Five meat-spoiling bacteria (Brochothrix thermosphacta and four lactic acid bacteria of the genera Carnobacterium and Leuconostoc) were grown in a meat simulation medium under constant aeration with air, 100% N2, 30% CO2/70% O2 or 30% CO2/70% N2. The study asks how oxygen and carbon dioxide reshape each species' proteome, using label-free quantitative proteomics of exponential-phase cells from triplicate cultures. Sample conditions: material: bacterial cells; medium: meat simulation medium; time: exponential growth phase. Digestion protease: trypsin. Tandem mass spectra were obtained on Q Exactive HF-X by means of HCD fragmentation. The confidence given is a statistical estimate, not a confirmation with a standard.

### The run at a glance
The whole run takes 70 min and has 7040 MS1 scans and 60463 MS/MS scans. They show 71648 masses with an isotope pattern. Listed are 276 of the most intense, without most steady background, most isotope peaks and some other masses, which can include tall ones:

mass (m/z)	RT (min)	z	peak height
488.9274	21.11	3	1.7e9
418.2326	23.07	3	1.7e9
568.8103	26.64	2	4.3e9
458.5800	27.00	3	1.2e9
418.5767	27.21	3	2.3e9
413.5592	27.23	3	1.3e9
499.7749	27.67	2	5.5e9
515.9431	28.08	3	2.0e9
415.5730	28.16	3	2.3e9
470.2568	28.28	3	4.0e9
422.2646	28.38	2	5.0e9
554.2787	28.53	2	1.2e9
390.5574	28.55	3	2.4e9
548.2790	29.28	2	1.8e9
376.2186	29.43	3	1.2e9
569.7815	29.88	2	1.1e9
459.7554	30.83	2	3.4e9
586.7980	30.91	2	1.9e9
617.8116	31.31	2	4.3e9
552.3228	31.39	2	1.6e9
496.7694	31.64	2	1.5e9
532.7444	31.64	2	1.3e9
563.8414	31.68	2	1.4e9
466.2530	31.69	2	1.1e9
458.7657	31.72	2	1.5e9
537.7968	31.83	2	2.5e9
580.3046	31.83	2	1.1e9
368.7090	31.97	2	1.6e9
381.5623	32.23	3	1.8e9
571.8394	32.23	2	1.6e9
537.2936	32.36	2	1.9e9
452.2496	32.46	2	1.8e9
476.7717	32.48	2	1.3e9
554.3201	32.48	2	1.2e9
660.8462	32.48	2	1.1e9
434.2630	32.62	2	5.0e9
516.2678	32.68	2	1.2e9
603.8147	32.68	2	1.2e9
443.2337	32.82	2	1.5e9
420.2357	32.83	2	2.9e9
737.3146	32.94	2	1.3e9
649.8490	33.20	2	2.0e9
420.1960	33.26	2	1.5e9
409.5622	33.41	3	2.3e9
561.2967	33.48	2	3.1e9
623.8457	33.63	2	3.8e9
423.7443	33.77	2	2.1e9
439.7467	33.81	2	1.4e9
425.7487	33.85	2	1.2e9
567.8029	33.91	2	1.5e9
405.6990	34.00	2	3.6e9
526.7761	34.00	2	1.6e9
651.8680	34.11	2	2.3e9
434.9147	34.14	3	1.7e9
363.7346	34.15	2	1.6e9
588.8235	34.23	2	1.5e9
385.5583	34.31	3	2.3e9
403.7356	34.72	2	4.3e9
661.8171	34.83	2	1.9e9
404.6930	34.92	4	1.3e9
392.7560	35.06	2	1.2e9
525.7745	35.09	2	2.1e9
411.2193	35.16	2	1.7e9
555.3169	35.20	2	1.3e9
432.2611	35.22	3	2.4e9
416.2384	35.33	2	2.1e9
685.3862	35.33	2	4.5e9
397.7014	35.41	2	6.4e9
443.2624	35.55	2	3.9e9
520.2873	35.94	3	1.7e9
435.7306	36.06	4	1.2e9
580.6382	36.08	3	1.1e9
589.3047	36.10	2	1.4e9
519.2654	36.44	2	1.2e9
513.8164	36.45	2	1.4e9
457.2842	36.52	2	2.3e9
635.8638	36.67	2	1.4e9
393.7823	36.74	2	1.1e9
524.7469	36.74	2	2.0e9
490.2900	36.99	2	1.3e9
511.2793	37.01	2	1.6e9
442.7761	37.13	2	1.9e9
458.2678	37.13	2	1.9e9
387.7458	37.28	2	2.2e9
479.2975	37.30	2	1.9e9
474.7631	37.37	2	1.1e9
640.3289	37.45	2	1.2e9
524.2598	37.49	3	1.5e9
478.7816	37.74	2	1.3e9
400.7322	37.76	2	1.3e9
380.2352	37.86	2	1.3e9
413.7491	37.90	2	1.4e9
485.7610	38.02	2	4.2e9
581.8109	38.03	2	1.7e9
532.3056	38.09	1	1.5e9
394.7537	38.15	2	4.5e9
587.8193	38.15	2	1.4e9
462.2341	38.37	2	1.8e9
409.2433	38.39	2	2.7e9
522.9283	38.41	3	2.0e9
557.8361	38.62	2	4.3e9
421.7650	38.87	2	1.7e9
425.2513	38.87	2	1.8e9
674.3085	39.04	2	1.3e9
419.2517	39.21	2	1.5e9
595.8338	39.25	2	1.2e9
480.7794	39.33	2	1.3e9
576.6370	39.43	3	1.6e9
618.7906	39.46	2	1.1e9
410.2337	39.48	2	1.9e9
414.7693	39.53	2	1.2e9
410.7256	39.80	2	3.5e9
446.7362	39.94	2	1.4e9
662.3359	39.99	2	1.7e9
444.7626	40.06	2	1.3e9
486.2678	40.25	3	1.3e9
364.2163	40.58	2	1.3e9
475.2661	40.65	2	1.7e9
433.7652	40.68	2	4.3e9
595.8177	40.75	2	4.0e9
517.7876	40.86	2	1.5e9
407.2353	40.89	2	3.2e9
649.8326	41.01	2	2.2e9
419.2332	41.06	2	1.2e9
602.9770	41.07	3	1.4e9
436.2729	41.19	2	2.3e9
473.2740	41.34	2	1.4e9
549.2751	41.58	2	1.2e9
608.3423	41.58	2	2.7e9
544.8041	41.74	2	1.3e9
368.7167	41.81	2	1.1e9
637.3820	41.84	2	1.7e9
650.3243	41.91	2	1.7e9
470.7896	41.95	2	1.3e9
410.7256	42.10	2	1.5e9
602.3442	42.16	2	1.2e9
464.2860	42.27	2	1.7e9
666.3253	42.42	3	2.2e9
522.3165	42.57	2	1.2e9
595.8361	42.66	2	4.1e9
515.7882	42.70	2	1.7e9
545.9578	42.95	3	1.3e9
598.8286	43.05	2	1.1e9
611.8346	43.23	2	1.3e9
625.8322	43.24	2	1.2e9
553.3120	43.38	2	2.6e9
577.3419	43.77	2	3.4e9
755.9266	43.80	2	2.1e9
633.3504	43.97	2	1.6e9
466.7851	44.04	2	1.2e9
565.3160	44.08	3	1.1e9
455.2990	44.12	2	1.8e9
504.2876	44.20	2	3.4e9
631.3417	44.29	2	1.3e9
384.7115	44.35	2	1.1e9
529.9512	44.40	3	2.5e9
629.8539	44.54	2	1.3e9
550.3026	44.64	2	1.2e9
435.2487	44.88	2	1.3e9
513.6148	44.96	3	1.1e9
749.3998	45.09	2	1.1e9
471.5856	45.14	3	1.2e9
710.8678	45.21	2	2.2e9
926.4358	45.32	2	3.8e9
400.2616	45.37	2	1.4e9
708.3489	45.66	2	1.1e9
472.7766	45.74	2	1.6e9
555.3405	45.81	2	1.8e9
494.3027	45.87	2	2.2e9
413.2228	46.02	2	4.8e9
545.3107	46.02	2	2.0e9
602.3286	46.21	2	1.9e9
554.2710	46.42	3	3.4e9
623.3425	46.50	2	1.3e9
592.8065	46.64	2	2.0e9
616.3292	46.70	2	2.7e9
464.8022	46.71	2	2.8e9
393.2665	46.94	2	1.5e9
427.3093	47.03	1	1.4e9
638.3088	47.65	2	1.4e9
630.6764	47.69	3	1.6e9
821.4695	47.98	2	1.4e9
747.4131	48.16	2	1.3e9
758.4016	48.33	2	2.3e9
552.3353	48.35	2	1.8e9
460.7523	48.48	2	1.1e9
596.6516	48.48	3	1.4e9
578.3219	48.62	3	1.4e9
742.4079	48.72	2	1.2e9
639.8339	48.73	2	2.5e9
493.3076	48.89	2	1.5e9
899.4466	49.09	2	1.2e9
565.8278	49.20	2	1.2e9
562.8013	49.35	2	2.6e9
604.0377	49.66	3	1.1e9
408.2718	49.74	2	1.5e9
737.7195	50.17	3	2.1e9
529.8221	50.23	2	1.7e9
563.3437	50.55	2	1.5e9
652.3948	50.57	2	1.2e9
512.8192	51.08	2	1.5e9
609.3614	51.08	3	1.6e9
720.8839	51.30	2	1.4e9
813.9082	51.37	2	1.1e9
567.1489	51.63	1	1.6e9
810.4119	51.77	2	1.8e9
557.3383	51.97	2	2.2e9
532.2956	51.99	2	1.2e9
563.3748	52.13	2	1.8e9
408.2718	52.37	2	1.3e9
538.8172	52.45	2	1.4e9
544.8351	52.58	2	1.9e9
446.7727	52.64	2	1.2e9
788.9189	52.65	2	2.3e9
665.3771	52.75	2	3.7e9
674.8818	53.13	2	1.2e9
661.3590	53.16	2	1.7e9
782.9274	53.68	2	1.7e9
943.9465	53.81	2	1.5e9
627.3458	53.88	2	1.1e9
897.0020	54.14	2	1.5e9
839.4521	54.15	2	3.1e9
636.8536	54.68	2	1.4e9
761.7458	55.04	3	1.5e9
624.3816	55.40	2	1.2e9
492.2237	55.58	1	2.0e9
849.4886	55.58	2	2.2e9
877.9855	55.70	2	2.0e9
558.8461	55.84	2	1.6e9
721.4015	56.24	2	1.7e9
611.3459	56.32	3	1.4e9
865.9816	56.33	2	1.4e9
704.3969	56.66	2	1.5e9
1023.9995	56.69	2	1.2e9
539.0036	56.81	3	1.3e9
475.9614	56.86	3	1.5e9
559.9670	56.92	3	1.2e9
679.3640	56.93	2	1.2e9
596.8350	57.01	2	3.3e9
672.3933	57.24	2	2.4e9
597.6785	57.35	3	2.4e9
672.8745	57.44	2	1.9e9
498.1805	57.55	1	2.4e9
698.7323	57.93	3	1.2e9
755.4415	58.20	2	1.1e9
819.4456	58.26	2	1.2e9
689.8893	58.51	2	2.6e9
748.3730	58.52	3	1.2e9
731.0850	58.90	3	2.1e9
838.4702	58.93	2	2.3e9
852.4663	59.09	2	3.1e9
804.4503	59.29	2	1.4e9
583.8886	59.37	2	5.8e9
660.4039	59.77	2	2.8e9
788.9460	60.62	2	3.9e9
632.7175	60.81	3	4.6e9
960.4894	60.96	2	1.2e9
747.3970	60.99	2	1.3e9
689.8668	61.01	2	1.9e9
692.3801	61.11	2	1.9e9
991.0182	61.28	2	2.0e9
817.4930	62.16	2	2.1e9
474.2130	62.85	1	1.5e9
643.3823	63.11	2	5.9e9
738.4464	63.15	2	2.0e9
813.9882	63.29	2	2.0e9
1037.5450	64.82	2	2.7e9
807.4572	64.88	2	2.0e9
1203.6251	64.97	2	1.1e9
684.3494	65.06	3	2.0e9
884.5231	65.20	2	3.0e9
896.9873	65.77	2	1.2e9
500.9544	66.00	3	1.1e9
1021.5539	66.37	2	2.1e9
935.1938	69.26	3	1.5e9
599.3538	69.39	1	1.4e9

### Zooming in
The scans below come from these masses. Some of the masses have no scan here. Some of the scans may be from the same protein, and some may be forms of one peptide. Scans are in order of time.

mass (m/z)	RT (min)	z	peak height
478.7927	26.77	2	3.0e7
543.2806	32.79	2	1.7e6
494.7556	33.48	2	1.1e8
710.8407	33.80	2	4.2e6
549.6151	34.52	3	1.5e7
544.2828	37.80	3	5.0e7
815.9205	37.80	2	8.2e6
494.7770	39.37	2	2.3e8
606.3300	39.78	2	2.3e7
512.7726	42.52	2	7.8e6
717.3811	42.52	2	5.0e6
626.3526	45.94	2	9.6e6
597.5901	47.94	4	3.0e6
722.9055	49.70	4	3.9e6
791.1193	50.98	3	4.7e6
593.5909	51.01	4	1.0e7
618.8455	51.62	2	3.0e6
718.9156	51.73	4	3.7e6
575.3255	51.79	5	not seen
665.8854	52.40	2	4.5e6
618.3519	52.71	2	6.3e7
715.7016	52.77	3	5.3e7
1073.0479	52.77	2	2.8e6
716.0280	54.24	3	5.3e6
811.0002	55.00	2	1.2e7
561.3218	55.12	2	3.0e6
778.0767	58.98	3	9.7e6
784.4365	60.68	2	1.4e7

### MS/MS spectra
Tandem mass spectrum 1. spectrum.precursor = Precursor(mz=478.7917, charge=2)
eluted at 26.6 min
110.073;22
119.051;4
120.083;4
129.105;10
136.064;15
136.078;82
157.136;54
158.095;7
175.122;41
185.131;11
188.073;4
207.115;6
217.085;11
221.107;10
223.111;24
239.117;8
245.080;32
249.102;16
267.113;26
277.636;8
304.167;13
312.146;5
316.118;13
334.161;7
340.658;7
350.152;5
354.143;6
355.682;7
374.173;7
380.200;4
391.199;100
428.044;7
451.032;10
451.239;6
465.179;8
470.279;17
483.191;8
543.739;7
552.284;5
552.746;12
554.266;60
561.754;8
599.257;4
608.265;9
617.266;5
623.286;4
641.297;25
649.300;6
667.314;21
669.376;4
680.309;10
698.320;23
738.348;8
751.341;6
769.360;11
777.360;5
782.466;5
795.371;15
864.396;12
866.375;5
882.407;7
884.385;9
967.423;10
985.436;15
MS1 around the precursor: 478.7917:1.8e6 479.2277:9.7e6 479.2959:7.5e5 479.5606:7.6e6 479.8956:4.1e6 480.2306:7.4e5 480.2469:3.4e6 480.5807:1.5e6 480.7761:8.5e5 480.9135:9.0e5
Fragment annotation:
* 175.122 = y1
* 669.376 = b6
* 782.466 = b7
* 158.095 = y1-NH3
* 470.279 = parent-NH3^2
Sequences that fit:
* RIEQAALR | high
Protein: DNA-binding protein (BTBSAS_70005, A0A1D2K0J5)

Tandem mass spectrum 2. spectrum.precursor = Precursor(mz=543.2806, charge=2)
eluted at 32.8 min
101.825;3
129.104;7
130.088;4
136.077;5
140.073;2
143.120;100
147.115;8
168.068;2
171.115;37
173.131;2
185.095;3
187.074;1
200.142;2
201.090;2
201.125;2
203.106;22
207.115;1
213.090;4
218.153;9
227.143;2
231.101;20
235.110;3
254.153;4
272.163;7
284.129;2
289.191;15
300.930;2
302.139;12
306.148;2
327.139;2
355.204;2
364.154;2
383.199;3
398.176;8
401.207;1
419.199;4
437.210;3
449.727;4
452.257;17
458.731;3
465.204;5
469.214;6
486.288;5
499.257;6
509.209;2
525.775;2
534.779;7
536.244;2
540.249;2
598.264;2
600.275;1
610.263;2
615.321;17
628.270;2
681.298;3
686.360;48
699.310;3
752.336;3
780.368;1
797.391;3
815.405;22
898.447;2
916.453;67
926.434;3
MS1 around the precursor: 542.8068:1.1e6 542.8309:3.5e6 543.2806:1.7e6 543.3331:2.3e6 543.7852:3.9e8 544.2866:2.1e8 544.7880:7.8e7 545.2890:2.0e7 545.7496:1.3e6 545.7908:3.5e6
Fragment annotation: none
Sequences that fit: no peptide assigned

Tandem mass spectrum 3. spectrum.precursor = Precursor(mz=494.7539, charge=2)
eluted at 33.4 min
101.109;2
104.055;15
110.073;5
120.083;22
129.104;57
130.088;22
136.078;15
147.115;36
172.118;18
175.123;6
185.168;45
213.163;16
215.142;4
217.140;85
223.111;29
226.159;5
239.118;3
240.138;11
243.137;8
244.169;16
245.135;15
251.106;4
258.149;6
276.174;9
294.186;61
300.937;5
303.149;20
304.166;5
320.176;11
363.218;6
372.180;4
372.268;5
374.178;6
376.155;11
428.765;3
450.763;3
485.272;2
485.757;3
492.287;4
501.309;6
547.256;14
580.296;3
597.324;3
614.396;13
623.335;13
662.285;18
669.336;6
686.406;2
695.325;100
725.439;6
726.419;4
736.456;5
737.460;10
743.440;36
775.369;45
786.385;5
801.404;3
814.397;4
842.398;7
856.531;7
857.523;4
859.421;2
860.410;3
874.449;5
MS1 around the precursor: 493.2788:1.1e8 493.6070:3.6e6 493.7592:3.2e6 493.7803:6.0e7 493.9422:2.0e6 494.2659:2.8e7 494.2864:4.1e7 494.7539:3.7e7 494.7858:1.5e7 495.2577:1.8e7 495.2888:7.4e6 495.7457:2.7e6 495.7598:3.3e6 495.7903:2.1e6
Fragment annotation:
* 147.115 = y1
* 294.186 = y2
* 669.336 = y5
* 320.176 = b2
* 580.296 = b4
* 695.325 = b5
* 842.398 = b6
* 129.104 = y1-H2O
* 130.088 = y1-NH3
* 276.174 = y2-H2O
* 303.149 = b2-NH3
* 814.397 = a6
* 376.155 = int PYD
* 101.109 = immonium K
* 120.083 = immonium F
* 136.078 = immonium Y
Sequences that fit:
* YRPYDFK | high
Protein: DNA-binding protein (BTBSAS_70005, A0A1D2K0J5)
Further peaks fit a co-eluting peptide: MIEIEKPK, charge 2, m/z 494.29; its peaks: y2 244.169, b2 245.135, y3 372.268, b3 374.178, y4 501.309, y5 614.396, y6 743.440, y7 856.531

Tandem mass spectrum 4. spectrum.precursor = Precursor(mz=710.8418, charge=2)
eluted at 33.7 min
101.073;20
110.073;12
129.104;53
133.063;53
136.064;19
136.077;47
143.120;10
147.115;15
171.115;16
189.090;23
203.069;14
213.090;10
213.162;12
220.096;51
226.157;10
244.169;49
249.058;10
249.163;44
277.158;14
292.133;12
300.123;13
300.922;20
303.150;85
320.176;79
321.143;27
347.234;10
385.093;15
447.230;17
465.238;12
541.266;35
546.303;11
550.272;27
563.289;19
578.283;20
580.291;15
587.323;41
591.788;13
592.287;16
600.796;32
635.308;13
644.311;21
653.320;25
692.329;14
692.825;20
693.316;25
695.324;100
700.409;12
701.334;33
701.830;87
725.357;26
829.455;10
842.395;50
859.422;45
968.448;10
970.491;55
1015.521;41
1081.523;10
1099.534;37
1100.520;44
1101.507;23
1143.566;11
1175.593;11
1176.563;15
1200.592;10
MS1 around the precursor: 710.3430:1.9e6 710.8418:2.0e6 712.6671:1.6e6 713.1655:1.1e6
Fragment annotation:
* 133.063 = y1
* 220.096 = y2
* 321.143 = y3
* 578.283 = y5
* 725.357 = y6
* 320.176 = b2
* 580.291 = b4
* 695.324 = b5
* 842.395 = b6
* 970.491 = b7
* 1099.534 = b8
* 550.272 = b8^2
* 1200.592 = b9
* 600.796 = b9^2
* 644.311 = b10^2
* 203.069 = y2-NH3
* 303.150 = b2-NH3
* 1081.523 = b8-H2O
* 541.266 = b8-H2O^2
* 591.788 = b9-H2O^2
* 592.287 = b9-NH3^2
* 635.308 = b10-H2O^2
* 701.334 = parent-H2O^2
* 701.830 = parent-NH3^2
* 189.090 = int TS
* 136.077 = immonium Y
Sequences that fit:
* YRPYDFKETSN with an M+1 precursor | very high
Protein: DNA-binding protein (BTBSAS_70005, A0A1D2K0J5)

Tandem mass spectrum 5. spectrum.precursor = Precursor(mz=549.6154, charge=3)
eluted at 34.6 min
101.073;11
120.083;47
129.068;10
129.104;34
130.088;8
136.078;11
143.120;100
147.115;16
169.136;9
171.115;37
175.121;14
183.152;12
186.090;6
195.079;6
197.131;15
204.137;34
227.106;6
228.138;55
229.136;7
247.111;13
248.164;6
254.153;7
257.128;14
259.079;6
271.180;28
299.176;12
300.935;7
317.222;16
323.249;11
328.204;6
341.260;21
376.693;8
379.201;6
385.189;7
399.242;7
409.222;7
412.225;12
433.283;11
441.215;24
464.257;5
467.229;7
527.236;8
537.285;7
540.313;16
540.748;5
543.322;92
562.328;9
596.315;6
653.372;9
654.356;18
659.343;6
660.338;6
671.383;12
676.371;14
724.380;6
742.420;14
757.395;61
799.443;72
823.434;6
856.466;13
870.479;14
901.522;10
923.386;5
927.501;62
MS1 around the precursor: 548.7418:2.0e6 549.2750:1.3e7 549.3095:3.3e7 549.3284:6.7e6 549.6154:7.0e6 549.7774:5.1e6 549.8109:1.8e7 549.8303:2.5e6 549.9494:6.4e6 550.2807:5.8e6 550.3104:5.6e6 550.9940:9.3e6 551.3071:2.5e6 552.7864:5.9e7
Fragment annotation:
* 175.121 = y1
* 901.522 = y8
* 540.313 = y10-H2O^2
* 259.079 = b2-H2O
Sequences that fit:
* EM[+15.9949]GSEPVADDVVVKR | low
Protein: Chorismate synthase (aroC, A0A1D2LVS9), if the peptide is right

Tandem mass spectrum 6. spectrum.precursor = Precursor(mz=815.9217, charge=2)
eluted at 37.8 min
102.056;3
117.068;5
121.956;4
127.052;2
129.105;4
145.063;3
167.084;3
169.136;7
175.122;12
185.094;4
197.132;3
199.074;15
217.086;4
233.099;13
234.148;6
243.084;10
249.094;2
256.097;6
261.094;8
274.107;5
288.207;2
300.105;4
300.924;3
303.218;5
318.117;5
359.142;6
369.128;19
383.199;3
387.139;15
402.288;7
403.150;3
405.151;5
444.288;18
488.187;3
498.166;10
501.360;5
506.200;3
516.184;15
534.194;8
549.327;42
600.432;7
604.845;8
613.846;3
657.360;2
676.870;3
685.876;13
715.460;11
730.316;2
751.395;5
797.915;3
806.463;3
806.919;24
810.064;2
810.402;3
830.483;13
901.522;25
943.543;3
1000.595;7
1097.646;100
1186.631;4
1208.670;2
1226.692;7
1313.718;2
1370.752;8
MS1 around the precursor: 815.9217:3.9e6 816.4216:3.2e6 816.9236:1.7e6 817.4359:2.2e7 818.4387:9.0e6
Fragment annotation:
* 175.122 = y1
* 303.218 = y2
* 402.288 = y3
* 501.360 = y4
* 600.432 = y5
* 715.460 = y6
* 830.483 = y7
* 901.522 = y8
* 1000.595 = y9
* 1097.646 = y10
* 549.327 = y10^2
* 1226.692 = y11
* 613.846 = y11^2
* 1313.718 = y12
* 657.360 = y12^2
* 1370.752 = y13
* 685.876 = y13^2
* 751.395 = y14^2
* 261.094 = b2
* 318.117 = b3
* 405.151 = b4
* 534.194 = b5
* 730.316 = b7
* 1208.670 = y11-H2O
* 604.845 = y11-H2O^2
* 676.870 = y13-H2O^2
* 243.084 = b2-H2O
* 300.105 = b3-H2O
* 387.139 = b4-H2O
* 516.184 = b5-H2O
* 102.056 = a1
* 233.099 = a2
* 506.200 = a5
* 806.919 = parent-H2O^2
* 117.068 = int GS-CO
* 127.052 = int GS-H2O
* 145.063 = int GS
* 169.136 = int PV-CO
* 197.132 = int PV
* 199.074 = int SE-H2O
* 217.086 = int SE
* 256.097 = int GSE-H2O
* 274.107 = int GSE
* 383.199 = int PVAD
Sequences that fit:
* EMGSEPVADDVVVKR | very high
Protein: Chorismate synthase (aroC, A0A1D2LVS9)

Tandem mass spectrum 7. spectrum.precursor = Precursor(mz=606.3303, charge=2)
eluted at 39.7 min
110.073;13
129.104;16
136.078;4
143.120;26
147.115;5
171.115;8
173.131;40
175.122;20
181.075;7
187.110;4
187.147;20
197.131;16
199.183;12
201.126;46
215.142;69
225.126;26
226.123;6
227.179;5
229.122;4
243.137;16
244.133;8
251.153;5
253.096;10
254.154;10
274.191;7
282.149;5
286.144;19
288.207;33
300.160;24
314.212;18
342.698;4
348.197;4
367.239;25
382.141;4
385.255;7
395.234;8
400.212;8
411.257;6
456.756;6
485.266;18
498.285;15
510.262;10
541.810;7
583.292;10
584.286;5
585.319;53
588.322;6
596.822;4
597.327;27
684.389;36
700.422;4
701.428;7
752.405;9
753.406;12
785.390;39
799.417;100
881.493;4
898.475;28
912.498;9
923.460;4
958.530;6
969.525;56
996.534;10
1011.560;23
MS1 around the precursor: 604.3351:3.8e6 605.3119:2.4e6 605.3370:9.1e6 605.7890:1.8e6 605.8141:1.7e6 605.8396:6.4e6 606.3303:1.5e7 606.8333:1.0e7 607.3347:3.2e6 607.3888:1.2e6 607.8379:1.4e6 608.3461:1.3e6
Fragment annotation:
* 175.122 = y1
* 274.191 = y2
* 411.257 = y3
* 498.285 = y4
* 585.319 = y5
* 684.389 = y6
* 342.698 = y6^2
* 799.417 = y7
* 400.212 = y7^2
* 912.498 = y8
* 456.756 = y8^2
* 969.525 = y9
* 485.266 = y9^2
* 541.810 = y10^2
* 243.137 = b2
* 300.160 = b3
* 225.126 = b2-H2O
* 282.149 = b3-H2O
* 395.234 = b4-H2O
* 510.262 = b5-H2O
* 215.142 = a2
* 597.327 = parent-H2O^2
* 143.120 = int LG-CO
* 171.115 = int LG
* 187.110 = int VS
* 201.126 = int ID-CO
* 229.122 = int ID
* 286.144 = int GID
* 110.073 = immonium H
Sequences that fit:
* ELGIDVSSHVR | very high
Protein: Chorismate synthase (aroC, A0A1D2LVS9)

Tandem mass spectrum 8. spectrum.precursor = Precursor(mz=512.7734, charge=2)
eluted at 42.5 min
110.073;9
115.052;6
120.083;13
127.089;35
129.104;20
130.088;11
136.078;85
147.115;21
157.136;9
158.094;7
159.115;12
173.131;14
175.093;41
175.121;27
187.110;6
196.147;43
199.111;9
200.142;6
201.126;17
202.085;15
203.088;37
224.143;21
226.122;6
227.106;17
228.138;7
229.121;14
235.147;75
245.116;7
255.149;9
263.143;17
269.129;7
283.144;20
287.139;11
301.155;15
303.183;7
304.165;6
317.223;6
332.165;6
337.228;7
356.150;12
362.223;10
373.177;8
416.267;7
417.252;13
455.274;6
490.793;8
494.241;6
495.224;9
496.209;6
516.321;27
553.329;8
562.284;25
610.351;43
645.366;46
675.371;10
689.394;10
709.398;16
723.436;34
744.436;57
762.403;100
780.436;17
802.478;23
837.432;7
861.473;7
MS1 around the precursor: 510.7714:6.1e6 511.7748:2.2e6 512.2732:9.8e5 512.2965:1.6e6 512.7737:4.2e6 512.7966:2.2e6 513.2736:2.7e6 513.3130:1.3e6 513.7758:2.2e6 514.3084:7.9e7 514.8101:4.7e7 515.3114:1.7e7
Fragment annotation:
* 175.121 = y1
* 562.284 = y5
* 675.371 = y6
* 762.403 = y7
* 861.473 = y8
* 263.143 = b2
* 158.094 = y1-NH3
* 332.165 = b3-H2O
* 235.147 = a2
* 136.078 = immonium Y
Sequences that fit:
* YVSIANAMR | very high
Protein: Putative 2-succinyl-6-hydroxy-2,4-cyclohexadiene-1-carboxylate synthase (menH, A0A291BZY6)

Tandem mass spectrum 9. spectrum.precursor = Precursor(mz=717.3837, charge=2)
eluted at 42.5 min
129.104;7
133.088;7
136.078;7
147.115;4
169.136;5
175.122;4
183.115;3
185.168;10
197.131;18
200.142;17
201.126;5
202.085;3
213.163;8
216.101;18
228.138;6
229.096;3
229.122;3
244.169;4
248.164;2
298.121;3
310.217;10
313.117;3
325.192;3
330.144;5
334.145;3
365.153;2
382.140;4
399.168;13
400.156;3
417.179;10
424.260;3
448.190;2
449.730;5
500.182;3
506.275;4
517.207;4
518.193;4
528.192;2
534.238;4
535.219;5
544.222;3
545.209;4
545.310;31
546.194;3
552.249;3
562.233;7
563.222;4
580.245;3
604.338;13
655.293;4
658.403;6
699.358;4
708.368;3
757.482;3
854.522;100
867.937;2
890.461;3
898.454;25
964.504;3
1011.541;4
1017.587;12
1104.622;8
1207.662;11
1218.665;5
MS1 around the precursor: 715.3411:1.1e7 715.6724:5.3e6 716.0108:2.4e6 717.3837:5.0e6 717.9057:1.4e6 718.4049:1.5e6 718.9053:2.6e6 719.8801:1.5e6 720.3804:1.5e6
Fragment annotation:
* 175.122 = y1
* 545.310 = y5
* 658.403 = y6
* 854.522 = y8
* 1017.587 = y9
* 1104.622 = y10
* 1218.665 = y11
* 216.101 = b2
* 330.144 = b3
* 417.179 = b4
* 580.245 = b5
* 313.117 = b3-NH3
* 399.168 = b4-H2O
* 400.156 = b4-NH3
* 562.233 = b5-H2O
* 563.222 = b5-NH3
* 552.249 = a5
* 169.136 = int PV-CO
* 185.168 = int VI-CO
* 197.131 = int PV
* 202.085 = int NS
* 213.163 = int VI
* 229.096 = int NN
* 310.217 = int PVI
* 365.153 = int NSY
* 136.078 = immonium Y
Sequences that fit:
* TNNSYPVIPVSSR | very high
Protein: GTP-binding protein (CNY62_11355, A0A1D2LCW5)

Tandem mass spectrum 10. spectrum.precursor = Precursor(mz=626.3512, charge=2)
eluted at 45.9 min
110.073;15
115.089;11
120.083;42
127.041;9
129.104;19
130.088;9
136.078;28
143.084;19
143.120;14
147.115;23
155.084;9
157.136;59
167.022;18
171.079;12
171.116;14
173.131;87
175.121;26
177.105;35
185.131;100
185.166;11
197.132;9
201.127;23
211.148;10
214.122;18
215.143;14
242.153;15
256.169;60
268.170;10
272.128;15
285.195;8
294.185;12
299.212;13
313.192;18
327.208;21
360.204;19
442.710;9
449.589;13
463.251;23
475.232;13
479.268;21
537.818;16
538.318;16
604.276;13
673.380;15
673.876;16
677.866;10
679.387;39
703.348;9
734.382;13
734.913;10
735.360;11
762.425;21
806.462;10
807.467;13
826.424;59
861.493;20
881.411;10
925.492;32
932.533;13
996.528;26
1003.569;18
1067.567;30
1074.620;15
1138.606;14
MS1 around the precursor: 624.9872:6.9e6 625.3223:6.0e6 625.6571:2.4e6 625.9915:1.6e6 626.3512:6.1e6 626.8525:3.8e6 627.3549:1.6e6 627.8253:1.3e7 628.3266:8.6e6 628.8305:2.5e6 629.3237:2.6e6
Fragment annotation:
* 147.115 = y1
* 294.185 = y2
* 479.268 = y4
* 679.387 = y6
* 826.424 = y7
* 925.492 = y8
* 463.251 = y8^2
* 996.528 = y9
* 1067.567 = y10
* 1138.606 = y11
* 185.131 = b2
* 256.169 = b3
* 327.208 = b4
* 129.104 = y1-H2O
* 130.088 = y1-NH3
* 762.425 = y7-CH4SO
* 861.493 = y8-CH4SO
* 932.533 = y9-CH4SO
* 1003.569 = y10-CH4SO
* 157.136 = a2
* 299.212 = a4
* 115.089 = int AA-CO
* 143.084 = int AA
* 143.120 = int AV-CO
* 171.116 = int AV
* 173.131 = int SI-CO
* 201.127 = int SI
* 214.122 = int AAA
* 242.153 = int AAV
* 313.192 = int AAAV
* 120.083 = immonium F
Sequences that fit:
* IAAAVM[+15.9949]SINAFK | very high
Protein: Chorismate synthase (aroC, A0A1D2LVS9)

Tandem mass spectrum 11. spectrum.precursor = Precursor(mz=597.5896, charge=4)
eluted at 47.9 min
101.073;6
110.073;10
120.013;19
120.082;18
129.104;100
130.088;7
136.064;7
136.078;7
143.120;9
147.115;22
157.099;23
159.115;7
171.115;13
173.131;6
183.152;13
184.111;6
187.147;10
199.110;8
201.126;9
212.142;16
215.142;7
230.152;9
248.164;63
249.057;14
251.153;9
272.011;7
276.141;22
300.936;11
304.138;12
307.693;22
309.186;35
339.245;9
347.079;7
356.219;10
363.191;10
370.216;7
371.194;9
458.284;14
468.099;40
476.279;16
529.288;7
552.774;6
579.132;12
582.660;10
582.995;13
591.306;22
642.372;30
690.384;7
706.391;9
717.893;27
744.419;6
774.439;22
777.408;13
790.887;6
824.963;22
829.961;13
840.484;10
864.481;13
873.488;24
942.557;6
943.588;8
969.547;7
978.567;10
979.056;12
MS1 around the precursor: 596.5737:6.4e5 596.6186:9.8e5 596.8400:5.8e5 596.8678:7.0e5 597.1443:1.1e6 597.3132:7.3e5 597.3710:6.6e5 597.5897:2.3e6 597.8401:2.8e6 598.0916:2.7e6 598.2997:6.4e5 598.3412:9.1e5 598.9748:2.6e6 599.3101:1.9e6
Fragment annotation:
* 147.115 = y1
* 248.164 = y2
* 363.191 = y3
* 476.279 = y4
* 591.306 = y5
* 777.408 = y7
* 717.893 = y12^2
* 774.439 = y13^2
* 824.963 = y14^2
* 873.488 = y15^2
* 582.660 = y15^3
* 744.419 = y19^3
* 157.099 = b2
* 304.138 = b3
* 529.288 = b5
* 642.372 = b6
* 370.216 = b7^2
* 130.088 = y1-NH3
* 230.152 = y2-H2O
* 864.481 = y15-H2O^2
* 969.547 = y17-H2O^2
* 840.484 = b15-H2O^2
* 129.104 = a2
* 276.141 = a3
* 171.115 = int PT-CO
* 187.147 = int TL-CO
* 199.110 = int PT
* 215.142 = int TL
* 339.245 = int KPI
* 101.073 = immonium Q
* 136.078 = immonium Y
* 582.995 = y15^3 M+1
Sequences that fit:
* GVM[+15.9949]KPIPTLYRPLQSVDIDTK | very high
Protein: Chorismate synthase (aroC, A0A1D2LVS9)

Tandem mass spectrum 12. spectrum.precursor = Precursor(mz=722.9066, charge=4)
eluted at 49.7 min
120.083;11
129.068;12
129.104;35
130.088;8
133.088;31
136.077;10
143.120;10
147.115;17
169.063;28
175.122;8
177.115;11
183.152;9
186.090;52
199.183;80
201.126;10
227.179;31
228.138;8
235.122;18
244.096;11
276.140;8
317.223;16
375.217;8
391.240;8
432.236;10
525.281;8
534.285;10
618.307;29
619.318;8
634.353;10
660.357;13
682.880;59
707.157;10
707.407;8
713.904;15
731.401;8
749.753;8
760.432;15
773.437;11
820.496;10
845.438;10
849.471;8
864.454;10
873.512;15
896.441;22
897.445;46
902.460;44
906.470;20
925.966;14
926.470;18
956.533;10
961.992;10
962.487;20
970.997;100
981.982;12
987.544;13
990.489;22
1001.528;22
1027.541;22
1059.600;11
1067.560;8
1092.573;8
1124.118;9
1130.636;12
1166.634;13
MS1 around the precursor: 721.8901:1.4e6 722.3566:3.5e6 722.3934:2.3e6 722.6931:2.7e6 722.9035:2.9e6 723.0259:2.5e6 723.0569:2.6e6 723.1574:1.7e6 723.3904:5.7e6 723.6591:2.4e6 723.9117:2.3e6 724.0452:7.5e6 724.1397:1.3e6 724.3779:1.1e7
Against scan 11, the neutral mass is about 501.27 Da heavier. Recurring here: that scan's y1. Shifted by that mass, divided by the ion's charge: scan 11's y3 to 864.454 (y7 here), y5 to 1092.573 (y9 here), y15^2 to 1124.118 (y19^2 here), y15^3 to 749.753 (y19^3 here).
Fragment annotation:
* 147.115 = y1
* 391.240 = y3
* 375.217 = y6^2
* 864.454 = y7
* 1092.573 = y9
* 1124.118 = y19^2
* 749.753 = y19^3
* 432.236 = b4
* 849.471 = b15^2
* 956.533 = b17^2
* 130.088 = y1-NH3
* 129.104 = a2
* 276.140 = a3
* 120.083 = immonium F
* 136.077 = immonium Y
Sequences that fit:
* GVM[+15.9949]KPIPTLYRPLQSVDIDTKEPFK | high
Protein: Chorismate synthase (aroC, A0A1D2LVS9)

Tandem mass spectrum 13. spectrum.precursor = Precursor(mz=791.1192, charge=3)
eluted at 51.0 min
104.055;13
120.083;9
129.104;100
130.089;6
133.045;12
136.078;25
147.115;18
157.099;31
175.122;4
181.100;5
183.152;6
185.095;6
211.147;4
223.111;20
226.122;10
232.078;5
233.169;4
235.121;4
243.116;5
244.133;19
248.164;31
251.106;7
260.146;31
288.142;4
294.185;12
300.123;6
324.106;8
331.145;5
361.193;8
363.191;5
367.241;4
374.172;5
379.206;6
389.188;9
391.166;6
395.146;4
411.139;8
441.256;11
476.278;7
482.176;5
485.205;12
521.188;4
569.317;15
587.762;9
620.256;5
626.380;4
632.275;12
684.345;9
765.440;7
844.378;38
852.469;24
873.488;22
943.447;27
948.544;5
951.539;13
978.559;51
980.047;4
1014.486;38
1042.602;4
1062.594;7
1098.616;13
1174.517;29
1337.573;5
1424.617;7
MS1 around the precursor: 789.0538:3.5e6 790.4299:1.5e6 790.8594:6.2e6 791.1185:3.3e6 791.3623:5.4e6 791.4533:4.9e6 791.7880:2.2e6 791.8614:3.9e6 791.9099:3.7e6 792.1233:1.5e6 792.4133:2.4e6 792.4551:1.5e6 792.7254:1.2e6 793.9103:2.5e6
Relative to scan 11, this peptide measures about 15.99 Da lighter. The peaks in common include that scan's b2, y1, y2, y3, y4 and y15^2. Shifted by that mass: that scan's b3 to 288.142, b6 to 626.380.
Fragment annotation:
* 147.115 = y1
* 248.164 = y2
* 363.191 = y3
* 476.278 = y4
* 873.488 = y15^2
* 978.559 = y17^2
* 1042.602 = y18^2
* 157.099 = b2
* 288.142 = b3
* 626.380 = b6
* 948.544 = b17^2
* 1062.594 = b19^2
* 130.089 = y1-NH3
* 129.104 = a2
* 260.146 = a3
* 183.152 = int PI-CO
* 211.147 = int PI
* 104.055 = immonium M
* 136.078 = immonium Y
Sequences that fit:
* GVMKPIPTLYRPLQSVDIDTK | high
Protein: Chorismate synthase (aroC, A0A1D2LVS9)
Further peaks fit a co-eluting peptide: GVSYC[+57.0215]AVC[+57.0215]DGAFFK, charge 2, m/z 790.86; its peaks: b3 244.133, y2 294.185, y3 441.256, y5 569.317, y6 684.345, y7 844.378, y8 943.447, y9 1014.486, y10 1174.517, y12 1424.617

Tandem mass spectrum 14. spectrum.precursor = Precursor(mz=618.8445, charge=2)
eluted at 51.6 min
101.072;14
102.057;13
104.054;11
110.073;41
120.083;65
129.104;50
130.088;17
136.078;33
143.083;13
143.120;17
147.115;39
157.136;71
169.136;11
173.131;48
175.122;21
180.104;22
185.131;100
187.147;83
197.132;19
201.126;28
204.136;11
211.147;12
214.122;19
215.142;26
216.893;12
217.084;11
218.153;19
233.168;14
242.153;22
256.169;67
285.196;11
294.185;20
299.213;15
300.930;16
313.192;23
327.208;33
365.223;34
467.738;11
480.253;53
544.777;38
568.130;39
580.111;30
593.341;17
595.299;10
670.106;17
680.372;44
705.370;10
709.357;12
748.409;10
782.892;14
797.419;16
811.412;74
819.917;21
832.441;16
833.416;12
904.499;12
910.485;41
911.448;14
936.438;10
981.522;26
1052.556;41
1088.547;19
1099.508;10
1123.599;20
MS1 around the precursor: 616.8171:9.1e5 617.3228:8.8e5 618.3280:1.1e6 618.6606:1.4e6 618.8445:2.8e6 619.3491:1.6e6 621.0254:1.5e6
Compared with scan 10, the neutral mass is about 15.01 Da lighter. Recurring here: scan 10's b2, b3, b4, y1 and y2. Moved by the same mass: scan 10's y7 to 811.412, y8 to 910.485, y9 to 981.522, y10 to 1052.556, y11 to 1123.599.
Fragment annotation:
* 147.115 = y1
* 294.185 = y2
* 365.223 = y3
* 480.253 = y4
* 593.341 = y5
* 680.372 = y6
* 811.412 = y7
* 910.485 = y8
* 981.522 = y9
* 1052.556 = y10
* 1123.599 = y11
* 185.131 = b2
* 256.169 = b3
* 327.208 = b4
* 129.104 = y1-H2O
* 130.088 = y1-NH3
* 157.136 = a2
* 299.213 = a4
* 143.083 = int AA
* 173.131 = int SI-CO
* 201.126 = int SI
* 214.122 = int AAA
* 242.153 = int AAV
* 313.192 = int AAAV
* 104.054 = immonium M
* 120.083 = immonium F
Sequences that fit:
* IAAAVMSIN[+0.9840]AFK | very high
Protein: Chorismate synthase (aroC, A0A1D2LVS9)

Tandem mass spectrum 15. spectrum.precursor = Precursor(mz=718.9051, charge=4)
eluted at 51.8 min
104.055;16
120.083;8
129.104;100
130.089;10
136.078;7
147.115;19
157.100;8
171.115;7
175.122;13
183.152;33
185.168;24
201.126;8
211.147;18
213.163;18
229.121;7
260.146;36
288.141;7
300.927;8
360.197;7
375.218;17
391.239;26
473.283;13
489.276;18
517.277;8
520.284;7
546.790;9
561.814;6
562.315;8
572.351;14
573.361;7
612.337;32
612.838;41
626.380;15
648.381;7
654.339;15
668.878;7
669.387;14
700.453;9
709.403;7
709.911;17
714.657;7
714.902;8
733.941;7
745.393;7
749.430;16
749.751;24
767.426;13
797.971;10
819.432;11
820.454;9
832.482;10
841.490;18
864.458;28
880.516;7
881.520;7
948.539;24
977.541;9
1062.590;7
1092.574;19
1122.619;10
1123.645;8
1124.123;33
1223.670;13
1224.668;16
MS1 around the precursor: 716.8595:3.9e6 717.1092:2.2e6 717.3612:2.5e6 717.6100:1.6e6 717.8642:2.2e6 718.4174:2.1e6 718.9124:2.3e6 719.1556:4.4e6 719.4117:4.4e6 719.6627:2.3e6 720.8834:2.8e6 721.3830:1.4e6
Compared with scan 12, the neutral mass is about 16.01 Da lighter. The peaks in common include that scan's y1, y3, y6^2, y7, y9, y19^2 and y19^3. Shifted by that mass, divided by the ion's charge: that scan's b17^2 to 948.539.
Fragment annotation:
* 147.115 = y1
* 391.239 = y3
* 520.284 = y4
* 648.381 = y5
* 749.430 = y6
* 375.218 = y6^2
* 864.458 = y7
* 977.541 = y8
* 489.276 = y8^2
* 1092.574 = y9
* 546.790 = y9^2
* 1124.123 = y19^2
* 749.751 = y19^3
* 157.100 = b2
* 288.141 = b3
* 626.380 = b6
* 733.941 = b13^2
* 797.971 = b14^2
* 841.490 = b15^2
* 948.539 = b17^2
* 1062.590 = b19^2
* 130.089 = y1-NH3
* 832.482 = b15-H2O^2
* 129.104 = a2
* 260.146 = a3
* 714.657 = parent-NH3^4
* 183.152 = int PI-CO
* 201.126 = int DI-CO
* 211.147 = int PI
* 229.121 = int DI
* 104.055 = immonium M
* 120.083 = immonium F
* 136.078 = immonium Y
* 714.902 = parent-NH3^4 M+1
Sequences that fit:
* GVMKPIPTLYRPLQSVDIDTKEPFK | very high
Protein: Chorismate synthase (aroC, A0A1D2LVS9)

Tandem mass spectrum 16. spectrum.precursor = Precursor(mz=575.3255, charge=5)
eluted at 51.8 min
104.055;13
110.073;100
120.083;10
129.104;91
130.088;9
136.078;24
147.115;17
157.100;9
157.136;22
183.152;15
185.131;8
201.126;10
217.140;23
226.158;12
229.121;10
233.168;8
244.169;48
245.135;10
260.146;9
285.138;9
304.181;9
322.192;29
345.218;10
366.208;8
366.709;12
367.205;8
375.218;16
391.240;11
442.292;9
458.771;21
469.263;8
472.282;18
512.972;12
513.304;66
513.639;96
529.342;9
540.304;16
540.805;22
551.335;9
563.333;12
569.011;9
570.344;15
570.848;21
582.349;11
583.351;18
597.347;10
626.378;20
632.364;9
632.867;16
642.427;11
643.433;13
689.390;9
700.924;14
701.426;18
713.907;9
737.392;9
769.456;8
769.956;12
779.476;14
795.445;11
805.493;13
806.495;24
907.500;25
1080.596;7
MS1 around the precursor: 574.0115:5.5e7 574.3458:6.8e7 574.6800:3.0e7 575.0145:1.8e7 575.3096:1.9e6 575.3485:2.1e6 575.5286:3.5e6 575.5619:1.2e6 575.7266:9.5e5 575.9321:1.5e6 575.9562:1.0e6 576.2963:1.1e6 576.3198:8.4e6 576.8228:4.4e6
Same neutral mass as scan 15, in a different charge state and at about the same time. Recurring here: that scan's b2, b6, y1, y3 and y6^2.
Fragment annotation:
* 147.115 = y1
* 391.240 = y3
* 375.218 = y6^2
* 157.100 = b2
* 626.378 = b6
* 130.088 = y1-NH3
* 366.709 = y6-NH3^2
* 129.104 = a2
* 260.146 = a3
* 104.055 = immonium M
* 120.083 = immonium F
* 136.078 = immonium Y
Sequences that fit:
* GVMKPIPTLYRPLQSVDIDTKEPFK | low
Protein: Chorismate synthase (aroC, A0A1D2LVS9), if the peptide is right
Further peaks fit a co-eluting peptide: ALHFLPVHYIAITPK, charge 3, m/z 574.01; its peaks: b2 185.131, y2 244.169, b3 322.192, y3 345.218, b4 469.263, y5 529.342, b5 582.349, y6 642.427, y7 805.493

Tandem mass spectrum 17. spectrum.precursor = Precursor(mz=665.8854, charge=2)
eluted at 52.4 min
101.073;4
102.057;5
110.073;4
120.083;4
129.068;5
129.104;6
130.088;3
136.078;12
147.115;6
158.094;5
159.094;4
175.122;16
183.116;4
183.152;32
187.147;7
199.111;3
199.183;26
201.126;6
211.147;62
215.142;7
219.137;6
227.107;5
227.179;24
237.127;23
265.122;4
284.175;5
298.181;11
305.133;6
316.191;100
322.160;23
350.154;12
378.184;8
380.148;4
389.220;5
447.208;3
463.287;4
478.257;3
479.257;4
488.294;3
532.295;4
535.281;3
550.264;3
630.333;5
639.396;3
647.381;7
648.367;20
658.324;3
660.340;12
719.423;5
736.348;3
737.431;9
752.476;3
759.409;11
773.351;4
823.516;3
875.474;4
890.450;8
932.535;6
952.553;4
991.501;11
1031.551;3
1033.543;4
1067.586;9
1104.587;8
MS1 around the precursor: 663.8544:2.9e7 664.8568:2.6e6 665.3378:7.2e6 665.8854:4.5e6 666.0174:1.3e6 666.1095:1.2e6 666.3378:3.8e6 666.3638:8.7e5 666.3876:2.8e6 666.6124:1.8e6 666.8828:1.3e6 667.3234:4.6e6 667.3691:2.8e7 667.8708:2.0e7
Fragment annotation:
* 147.115 = y1
* 389.220 = y4
* 488.294 = y5
* 660.340 = y7
* 759.409 = y8
* 890.450 = y9
* 991.501 = y10
* 1104.587 = y11
* 227.179 = b2
* 129.104 = y1-H2O
* 130.088 = y1-NH3
* 322.160 = y7-NH3^2
* 199.183 = a2
Sequences that fit:
* LIITMVGDVNAGK | very high
Protein: GTP-binding protein (CNY62_11355, A0A1D2LCW5)

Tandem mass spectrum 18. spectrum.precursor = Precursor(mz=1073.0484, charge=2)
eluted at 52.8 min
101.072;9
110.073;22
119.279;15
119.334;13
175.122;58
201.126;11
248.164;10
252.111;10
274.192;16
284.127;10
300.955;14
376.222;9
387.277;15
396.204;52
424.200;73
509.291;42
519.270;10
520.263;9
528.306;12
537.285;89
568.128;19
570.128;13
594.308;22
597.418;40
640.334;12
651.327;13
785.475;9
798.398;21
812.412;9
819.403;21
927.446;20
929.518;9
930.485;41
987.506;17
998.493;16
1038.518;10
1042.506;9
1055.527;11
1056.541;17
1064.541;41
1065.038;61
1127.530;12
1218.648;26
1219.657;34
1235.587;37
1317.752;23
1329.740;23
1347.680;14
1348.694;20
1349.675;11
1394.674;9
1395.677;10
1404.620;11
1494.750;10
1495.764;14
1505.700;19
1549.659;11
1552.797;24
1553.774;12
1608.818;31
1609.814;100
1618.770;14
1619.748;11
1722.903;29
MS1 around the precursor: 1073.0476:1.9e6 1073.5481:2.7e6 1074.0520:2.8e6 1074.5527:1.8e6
Fragment annotation:
* 175.122 = y1
* 274.192 = y2
* 387.277 = y3
* 597.418 = y5
* 785.475 = y7
* 1218.648 = y12
* 1347.680 = y13
* 1494.750 = y14
* 1608.818 = y16
* 424.200 = b4
* 537.285 = b5
* 594.308 = b6
* 651.327 = b7
* 798.398 = b8
* 927.446 = b9
* 519.270 = b5-H2O
* 520.263 = b5-NH3
* 396.204 = a4
* 509.291 = a5
* 1064.541 = parent-NH3^2
* 110.073 = immonium H
* 1065.038 = parent-NH3^2 M+1
* 1219.657 = y12 M+1
* 1348.694 = y13 M+1
* 1495.764 = y14 M+1
Sequences that fit:
* ATNHLGGFEGGMSTGMPIIVR | very high
Protein: Chorismate synthase (aroC, A0A1D2LVS9)

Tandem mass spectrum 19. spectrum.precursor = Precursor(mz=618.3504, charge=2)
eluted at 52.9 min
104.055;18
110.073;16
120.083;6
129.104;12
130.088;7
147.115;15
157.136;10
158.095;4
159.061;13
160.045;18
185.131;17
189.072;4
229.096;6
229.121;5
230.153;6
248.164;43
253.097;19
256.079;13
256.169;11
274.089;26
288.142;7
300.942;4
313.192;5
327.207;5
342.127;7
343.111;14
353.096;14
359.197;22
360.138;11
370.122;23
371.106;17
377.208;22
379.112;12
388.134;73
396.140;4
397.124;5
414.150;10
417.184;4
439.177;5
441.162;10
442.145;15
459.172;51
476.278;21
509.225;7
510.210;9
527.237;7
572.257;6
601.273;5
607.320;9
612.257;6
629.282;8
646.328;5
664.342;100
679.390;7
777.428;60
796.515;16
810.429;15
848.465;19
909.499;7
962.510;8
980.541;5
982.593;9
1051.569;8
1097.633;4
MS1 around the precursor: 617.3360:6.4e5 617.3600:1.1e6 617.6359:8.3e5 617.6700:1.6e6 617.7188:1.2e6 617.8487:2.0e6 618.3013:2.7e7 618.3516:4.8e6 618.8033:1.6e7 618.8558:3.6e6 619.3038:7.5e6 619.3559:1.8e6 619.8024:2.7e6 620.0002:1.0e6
Relative to scan 14, the neutral mass is about 0.99 Da lighter. Recurring here: scan 14's b2, b3, b4 and y1. Moved by the same mass: scan 14's y6 to 679.390, y7 to 810.429, y8 to 909.499, y9 to 980.541, y10 to 1051.569.
Fragment annotation:
* 147.115 = y1
* 679.390 = y6
* 810.429 = y7
* 909.499 = y8
* 980.541 = y9
* 1051.569 = y10
* 185.131 = b2
* 256.169 = b3
* 327.207 = b4
* 129.104 = y1-H2O
* 130.088 = y1-NH3
* 157.136 = a2
* 104.055 = immonium M
* 120.083 = immonium F
Sequences that fit:
* IAAAVMSINAFK | high
Protein: Chorismate synthase (aroC, A0A1D2LVS9)
Further peaks fit a co-eluting peptide: HDWPIAILNR, charge 2, m/z 617.85; its peaks: b2 253.097, b3 439.177, y7 796.515, y8 982.593, y9 1097.633

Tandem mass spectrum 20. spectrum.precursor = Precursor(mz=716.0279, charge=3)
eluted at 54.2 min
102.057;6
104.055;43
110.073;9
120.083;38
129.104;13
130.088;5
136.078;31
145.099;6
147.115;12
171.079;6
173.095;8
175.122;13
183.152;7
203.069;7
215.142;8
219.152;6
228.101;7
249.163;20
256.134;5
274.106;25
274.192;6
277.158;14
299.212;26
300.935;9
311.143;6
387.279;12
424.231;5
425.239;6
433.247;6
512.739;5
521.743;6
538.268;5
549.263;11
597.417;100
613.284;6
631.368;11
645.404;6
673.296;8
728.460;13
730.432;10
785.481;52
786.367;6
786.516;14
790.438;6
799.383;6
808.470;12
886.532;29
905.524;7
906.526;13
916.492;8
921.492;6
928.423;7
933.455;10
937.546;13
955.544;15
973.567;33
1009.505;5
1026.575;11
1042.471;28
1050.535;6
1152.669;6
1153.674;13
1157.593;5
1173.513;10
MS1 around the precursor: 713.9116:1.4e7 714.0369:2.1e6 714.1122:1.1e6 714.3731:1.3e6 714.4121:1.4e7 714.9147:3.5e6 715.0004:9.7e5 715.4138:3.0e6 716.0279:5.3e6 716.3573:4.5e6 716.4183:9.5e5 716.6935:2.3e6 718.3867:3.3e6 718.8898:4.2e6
Relative to scan 18, the neutral mass is about 0.98 Da heavier. Recurring here: that scan's y1, y2, y3, y5 and y7. Shifted by that mass: that scan's b5 to 538.268, b8 to 799.383, b9 to 928.423.
Fragment annotation:
* 175.122 = y1
* 274.192 = y2
* 387.279 = y3
* 597.417 = y5
* 299.212 = y5^2
* 728.460 = y6
* 785.481 = y7
* 886.532 = y8
* 973.567 = y9
* 173.095 = b2
* 538.268 = b5
* 799.383 = b8
* 928.423 = b9
* 1042.471 = b11
* 521.743 = b11^2
* 1173.513 = b12
* 955.544 = y9-H2O
* 512.739 = b11-H2O^2
* 145.099 = a2
* 102.057 = immonium E
* 104.055 = immonium M
* 110.073 = immonium H
* 120.083 = immonium F
Sequences that fit:
* ATN[+0.9840]HLGGFEGGMSTGMPIIVR | high
Protein: Chorismate synthase (aroC, A0A1D2LVS9)

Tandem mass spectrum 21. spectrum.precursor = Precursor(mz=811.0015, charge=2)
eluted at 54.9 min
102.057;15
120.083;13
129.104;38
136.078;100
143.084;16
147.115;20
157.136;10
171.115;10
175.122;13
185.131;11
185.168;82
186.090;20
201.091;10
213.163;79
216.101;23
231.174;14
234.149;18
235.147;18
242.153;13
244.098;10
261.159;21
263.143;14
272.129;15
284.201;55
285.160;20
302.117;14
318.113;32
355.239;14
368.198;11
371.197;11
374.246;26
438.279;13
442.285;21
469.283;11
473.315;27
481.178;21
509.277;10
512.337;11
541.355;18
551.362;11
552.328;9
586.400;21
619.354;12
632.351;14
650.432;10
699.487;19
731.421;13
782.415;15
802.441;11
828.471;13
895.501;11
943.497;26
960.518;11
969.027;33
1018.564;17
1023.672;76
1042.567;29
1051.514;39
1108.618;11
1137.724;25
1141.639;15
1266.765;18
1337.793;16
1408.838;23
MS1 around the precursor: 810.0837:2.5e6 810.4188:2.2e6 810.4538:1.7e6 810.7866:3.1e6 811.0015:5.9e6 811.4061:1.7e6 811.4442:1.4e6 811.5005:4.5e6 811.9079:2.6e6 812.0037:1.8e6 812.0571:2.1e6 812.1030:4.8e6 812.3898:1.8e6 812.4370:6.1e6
Fragment annotation:
* 147.115 = y1
* 261.159 = y2
* 374.246 = y3
* 473.315 = y4
* 586.400 = y5
* 699.487 = y6
* 1023.672 = y9
* 512.337 = y9^2
* 1137.724 = y10
* 1266.765 = y11
* 1337.793 = y12
* 1408.838 = y13
* 213.163 = b2
* 284.201 = b3
* 355.239 = b4
* 129.104 = y1-H2O
* 1018.564 = b10-NH3
* 185.168 = a2
* 242.153 = int VAA
* 272.129 = int AAE
* 371.197 = int VAAE
* 438.279 = int PNII
* 551.362 = int PNIII
* 650.432 = int PNIIIV
* 102.057 = immonium E
Sequences that fit:
* IVAAENPNIIIVLNK | very high
Protein: GTP-binding protein (CNY62_11355, A0A1D2LCW5)

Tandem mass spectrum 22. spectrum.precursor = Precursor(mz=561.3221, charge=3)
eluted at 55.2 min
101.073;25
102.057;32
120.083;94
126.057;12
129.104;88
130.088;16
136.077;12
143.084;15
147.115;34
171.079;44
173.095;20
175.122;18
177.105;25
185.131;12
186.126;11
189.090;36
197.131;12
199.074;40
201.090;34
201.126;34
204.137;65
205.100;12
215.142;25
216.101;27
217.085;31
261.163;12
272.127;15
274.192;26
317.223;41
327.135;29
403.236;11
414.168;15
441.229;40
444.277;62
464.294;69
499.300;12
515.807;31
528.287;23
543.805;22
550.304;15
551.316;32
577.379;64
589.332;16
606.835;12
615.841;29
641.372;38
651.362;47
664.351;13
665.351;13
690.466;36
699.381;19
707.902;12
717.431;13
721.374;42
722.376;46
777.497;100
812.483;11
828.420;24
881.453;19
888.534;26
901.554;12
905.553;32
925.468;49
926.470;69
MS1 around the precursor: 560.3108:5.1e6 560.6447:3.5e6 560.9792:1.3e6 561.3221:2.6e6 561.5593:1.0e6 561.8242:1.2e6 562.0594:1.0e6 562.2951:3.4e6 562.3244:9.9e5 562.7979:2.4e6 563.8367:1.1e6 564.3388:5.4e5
Fragment annotation: none
Sequences that fit: none found

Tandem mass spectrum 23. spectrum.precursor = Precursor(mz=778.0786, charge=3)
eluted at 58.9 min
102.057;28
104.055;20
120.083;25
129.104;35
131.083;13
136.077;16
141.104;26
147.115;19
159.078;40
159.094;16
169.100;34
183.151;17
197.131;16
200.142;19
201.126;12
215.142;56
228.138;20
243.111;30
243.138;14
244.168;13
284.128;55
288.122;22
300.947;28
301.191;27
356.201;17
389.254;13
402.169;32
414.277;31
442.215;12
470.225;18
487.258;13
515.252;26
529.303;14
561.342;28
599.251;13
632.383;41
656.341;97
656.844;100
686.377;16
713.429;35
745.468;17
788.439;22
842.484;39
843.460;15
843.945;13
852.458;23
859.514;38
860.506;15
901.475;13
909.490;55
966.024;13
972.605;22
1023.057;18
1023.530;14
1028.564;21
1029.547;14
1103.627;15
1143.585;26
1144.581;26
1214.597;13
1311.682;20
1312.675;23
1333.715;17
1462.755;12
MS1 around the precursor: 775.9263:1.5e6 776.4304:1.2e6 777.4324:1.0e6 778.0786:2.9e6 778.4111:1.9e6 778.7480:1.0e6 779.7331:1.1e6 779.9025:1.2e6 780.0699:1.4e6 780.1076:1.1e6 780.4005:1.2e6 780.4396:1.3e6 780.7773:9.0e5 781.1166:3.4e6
Fragment annotation:
* 147.115 = y1
* 389.254 = y3
* 561.342 = y5
* 632.383 = y6
* 745.468 = y7
* 859.514 = y8
* 972.605 = y9
* 1103.627 = y10
* 1333.715 = y12
* 1462.755 = y13
* 788.439 = y14^2
* 852.458 = y15^2
* 909.490 = y16^2
* 966.024 = y17^2
* 1023.057 = y18^2
* 159.078 = b2
* 288.122 = b3
* 402.169 = b4
* 515.252 = b5
* 129.104 = y1-H2O
* 842.484 = y8-NH3
* 843.460 = y15-H2O^2
* 843.945 = y15-NH3^2
* 131.083 = a2
* 487.258 = a5
* 102.057 = immonium E
* 104.055 = immonium M
Sequences that fit:
* TGENINQLETEMLNLATANKK | very high
Protein: GTP-binding protein (CNY62_11355, A0A1D2LCW5)

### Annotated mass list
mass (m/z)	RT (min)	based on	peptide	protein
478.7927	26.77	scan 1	RIEQAALR	DNA-binding protein (A0A1D2K0J5)
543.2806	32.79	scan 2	unknown	-
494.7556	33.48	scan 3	YRPYDFK	DNA-binding protein (A0A1D2K0J5)
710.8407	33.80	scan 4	YRPYDFKETSN with an M+1 precursor	DNA-binding protein (A0A1D2K0J5)
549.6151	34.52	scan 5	EM[+15.9949]GSEPVADDVVVKR (uncertain)	aroC, if the peptide is right
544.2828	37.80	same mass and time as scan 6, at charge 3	EMGSEPVADDVVVKR	aroC
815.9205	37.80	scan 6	EMGSEPVADDVVVKR	aroC
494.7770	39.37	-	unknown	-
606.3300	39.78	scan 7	ELGIDVSSHVR	aroC
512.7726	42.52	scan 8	YVSIANAMR	menH
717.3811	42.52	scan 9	TNNSYPVIPVSSR	GTP-binding protein (A0A1D2LCW5)
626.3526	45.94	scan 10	IAAAVM[+15.9949]SINAFK	aroC
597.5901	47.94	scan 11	GVM[+15.9949]KPIPTLYRPLQSVDIDTK	aroC
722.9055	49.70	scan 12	GVM[+15.9949]KPIPTLYRPLQSVDIDTKEPFK	aroC
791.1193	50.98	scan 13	GVMKPIPTLYRPLQSVDIDTK	aroC
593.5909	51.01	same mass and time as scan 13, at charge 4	GVMKPIPTLYRPLQSVDIDTK	aroC
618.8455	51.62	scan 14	IAAAVMSIN[+0.9840]AFK	aroC
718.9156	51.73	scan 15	GVMKPIPTLYRPLQSVDIDTKEPFK	aroC
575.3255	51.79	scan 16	GVMKPIPTLYRPLQSVDIDTKEPFK (uncertain)	aroC, if the peptide is right
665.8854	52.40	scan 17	LIITMVGDVNAGK	GTP-binding protein (A0A1D2LCW5)
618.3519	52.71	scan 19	IAAAVMSINAFK	aroC
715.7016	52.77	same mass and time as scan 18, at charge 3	ATNHLGGFEGGMSTGMPIIVR	aroC
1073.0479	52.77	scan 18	ATNHLGGFEGGMSTGMPIIVR	aroC
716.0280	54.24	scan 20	ATN[+0.9840]HLGGFEGGMSTGMPIIVR	aroC
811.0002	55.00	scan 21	IVAAENPNIIIVLNK	GTP-binding protein (A0A1D2LCW5)
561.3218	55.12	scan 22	unknown	-
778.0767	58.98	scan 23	TGENINQLETEMLNLATANKK	GTP-binding protein (A0A1D2LCW5)
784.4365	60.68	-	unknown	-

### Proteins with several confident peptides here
- Scans 1, 3 and 4: 3 peptides of DNA-binding protein (BTBSAS_70005, A0A1D2K0J5). These scans cover residues 65-72 and 75-85 of its 85 residues.
- Scans 6, 7, 10, 11, 12, 13, 14, 15, 18, 19 and 20: 6 peptides of Chorismate synthase (aroC, A0A1D2LVS9). These scans cover residues 87-101, 152-162, 244-255 and 288-333 of its 389 residues. Scans 5 and 16 may belong here too.
- Scans 9, 17, 21 and 23: 4 peptides of GTP-binding protein (CNY62_11355, A0A1D2LCW5). These scans cover residues 28-40, 124-138 and 156-189 of its 337 residues.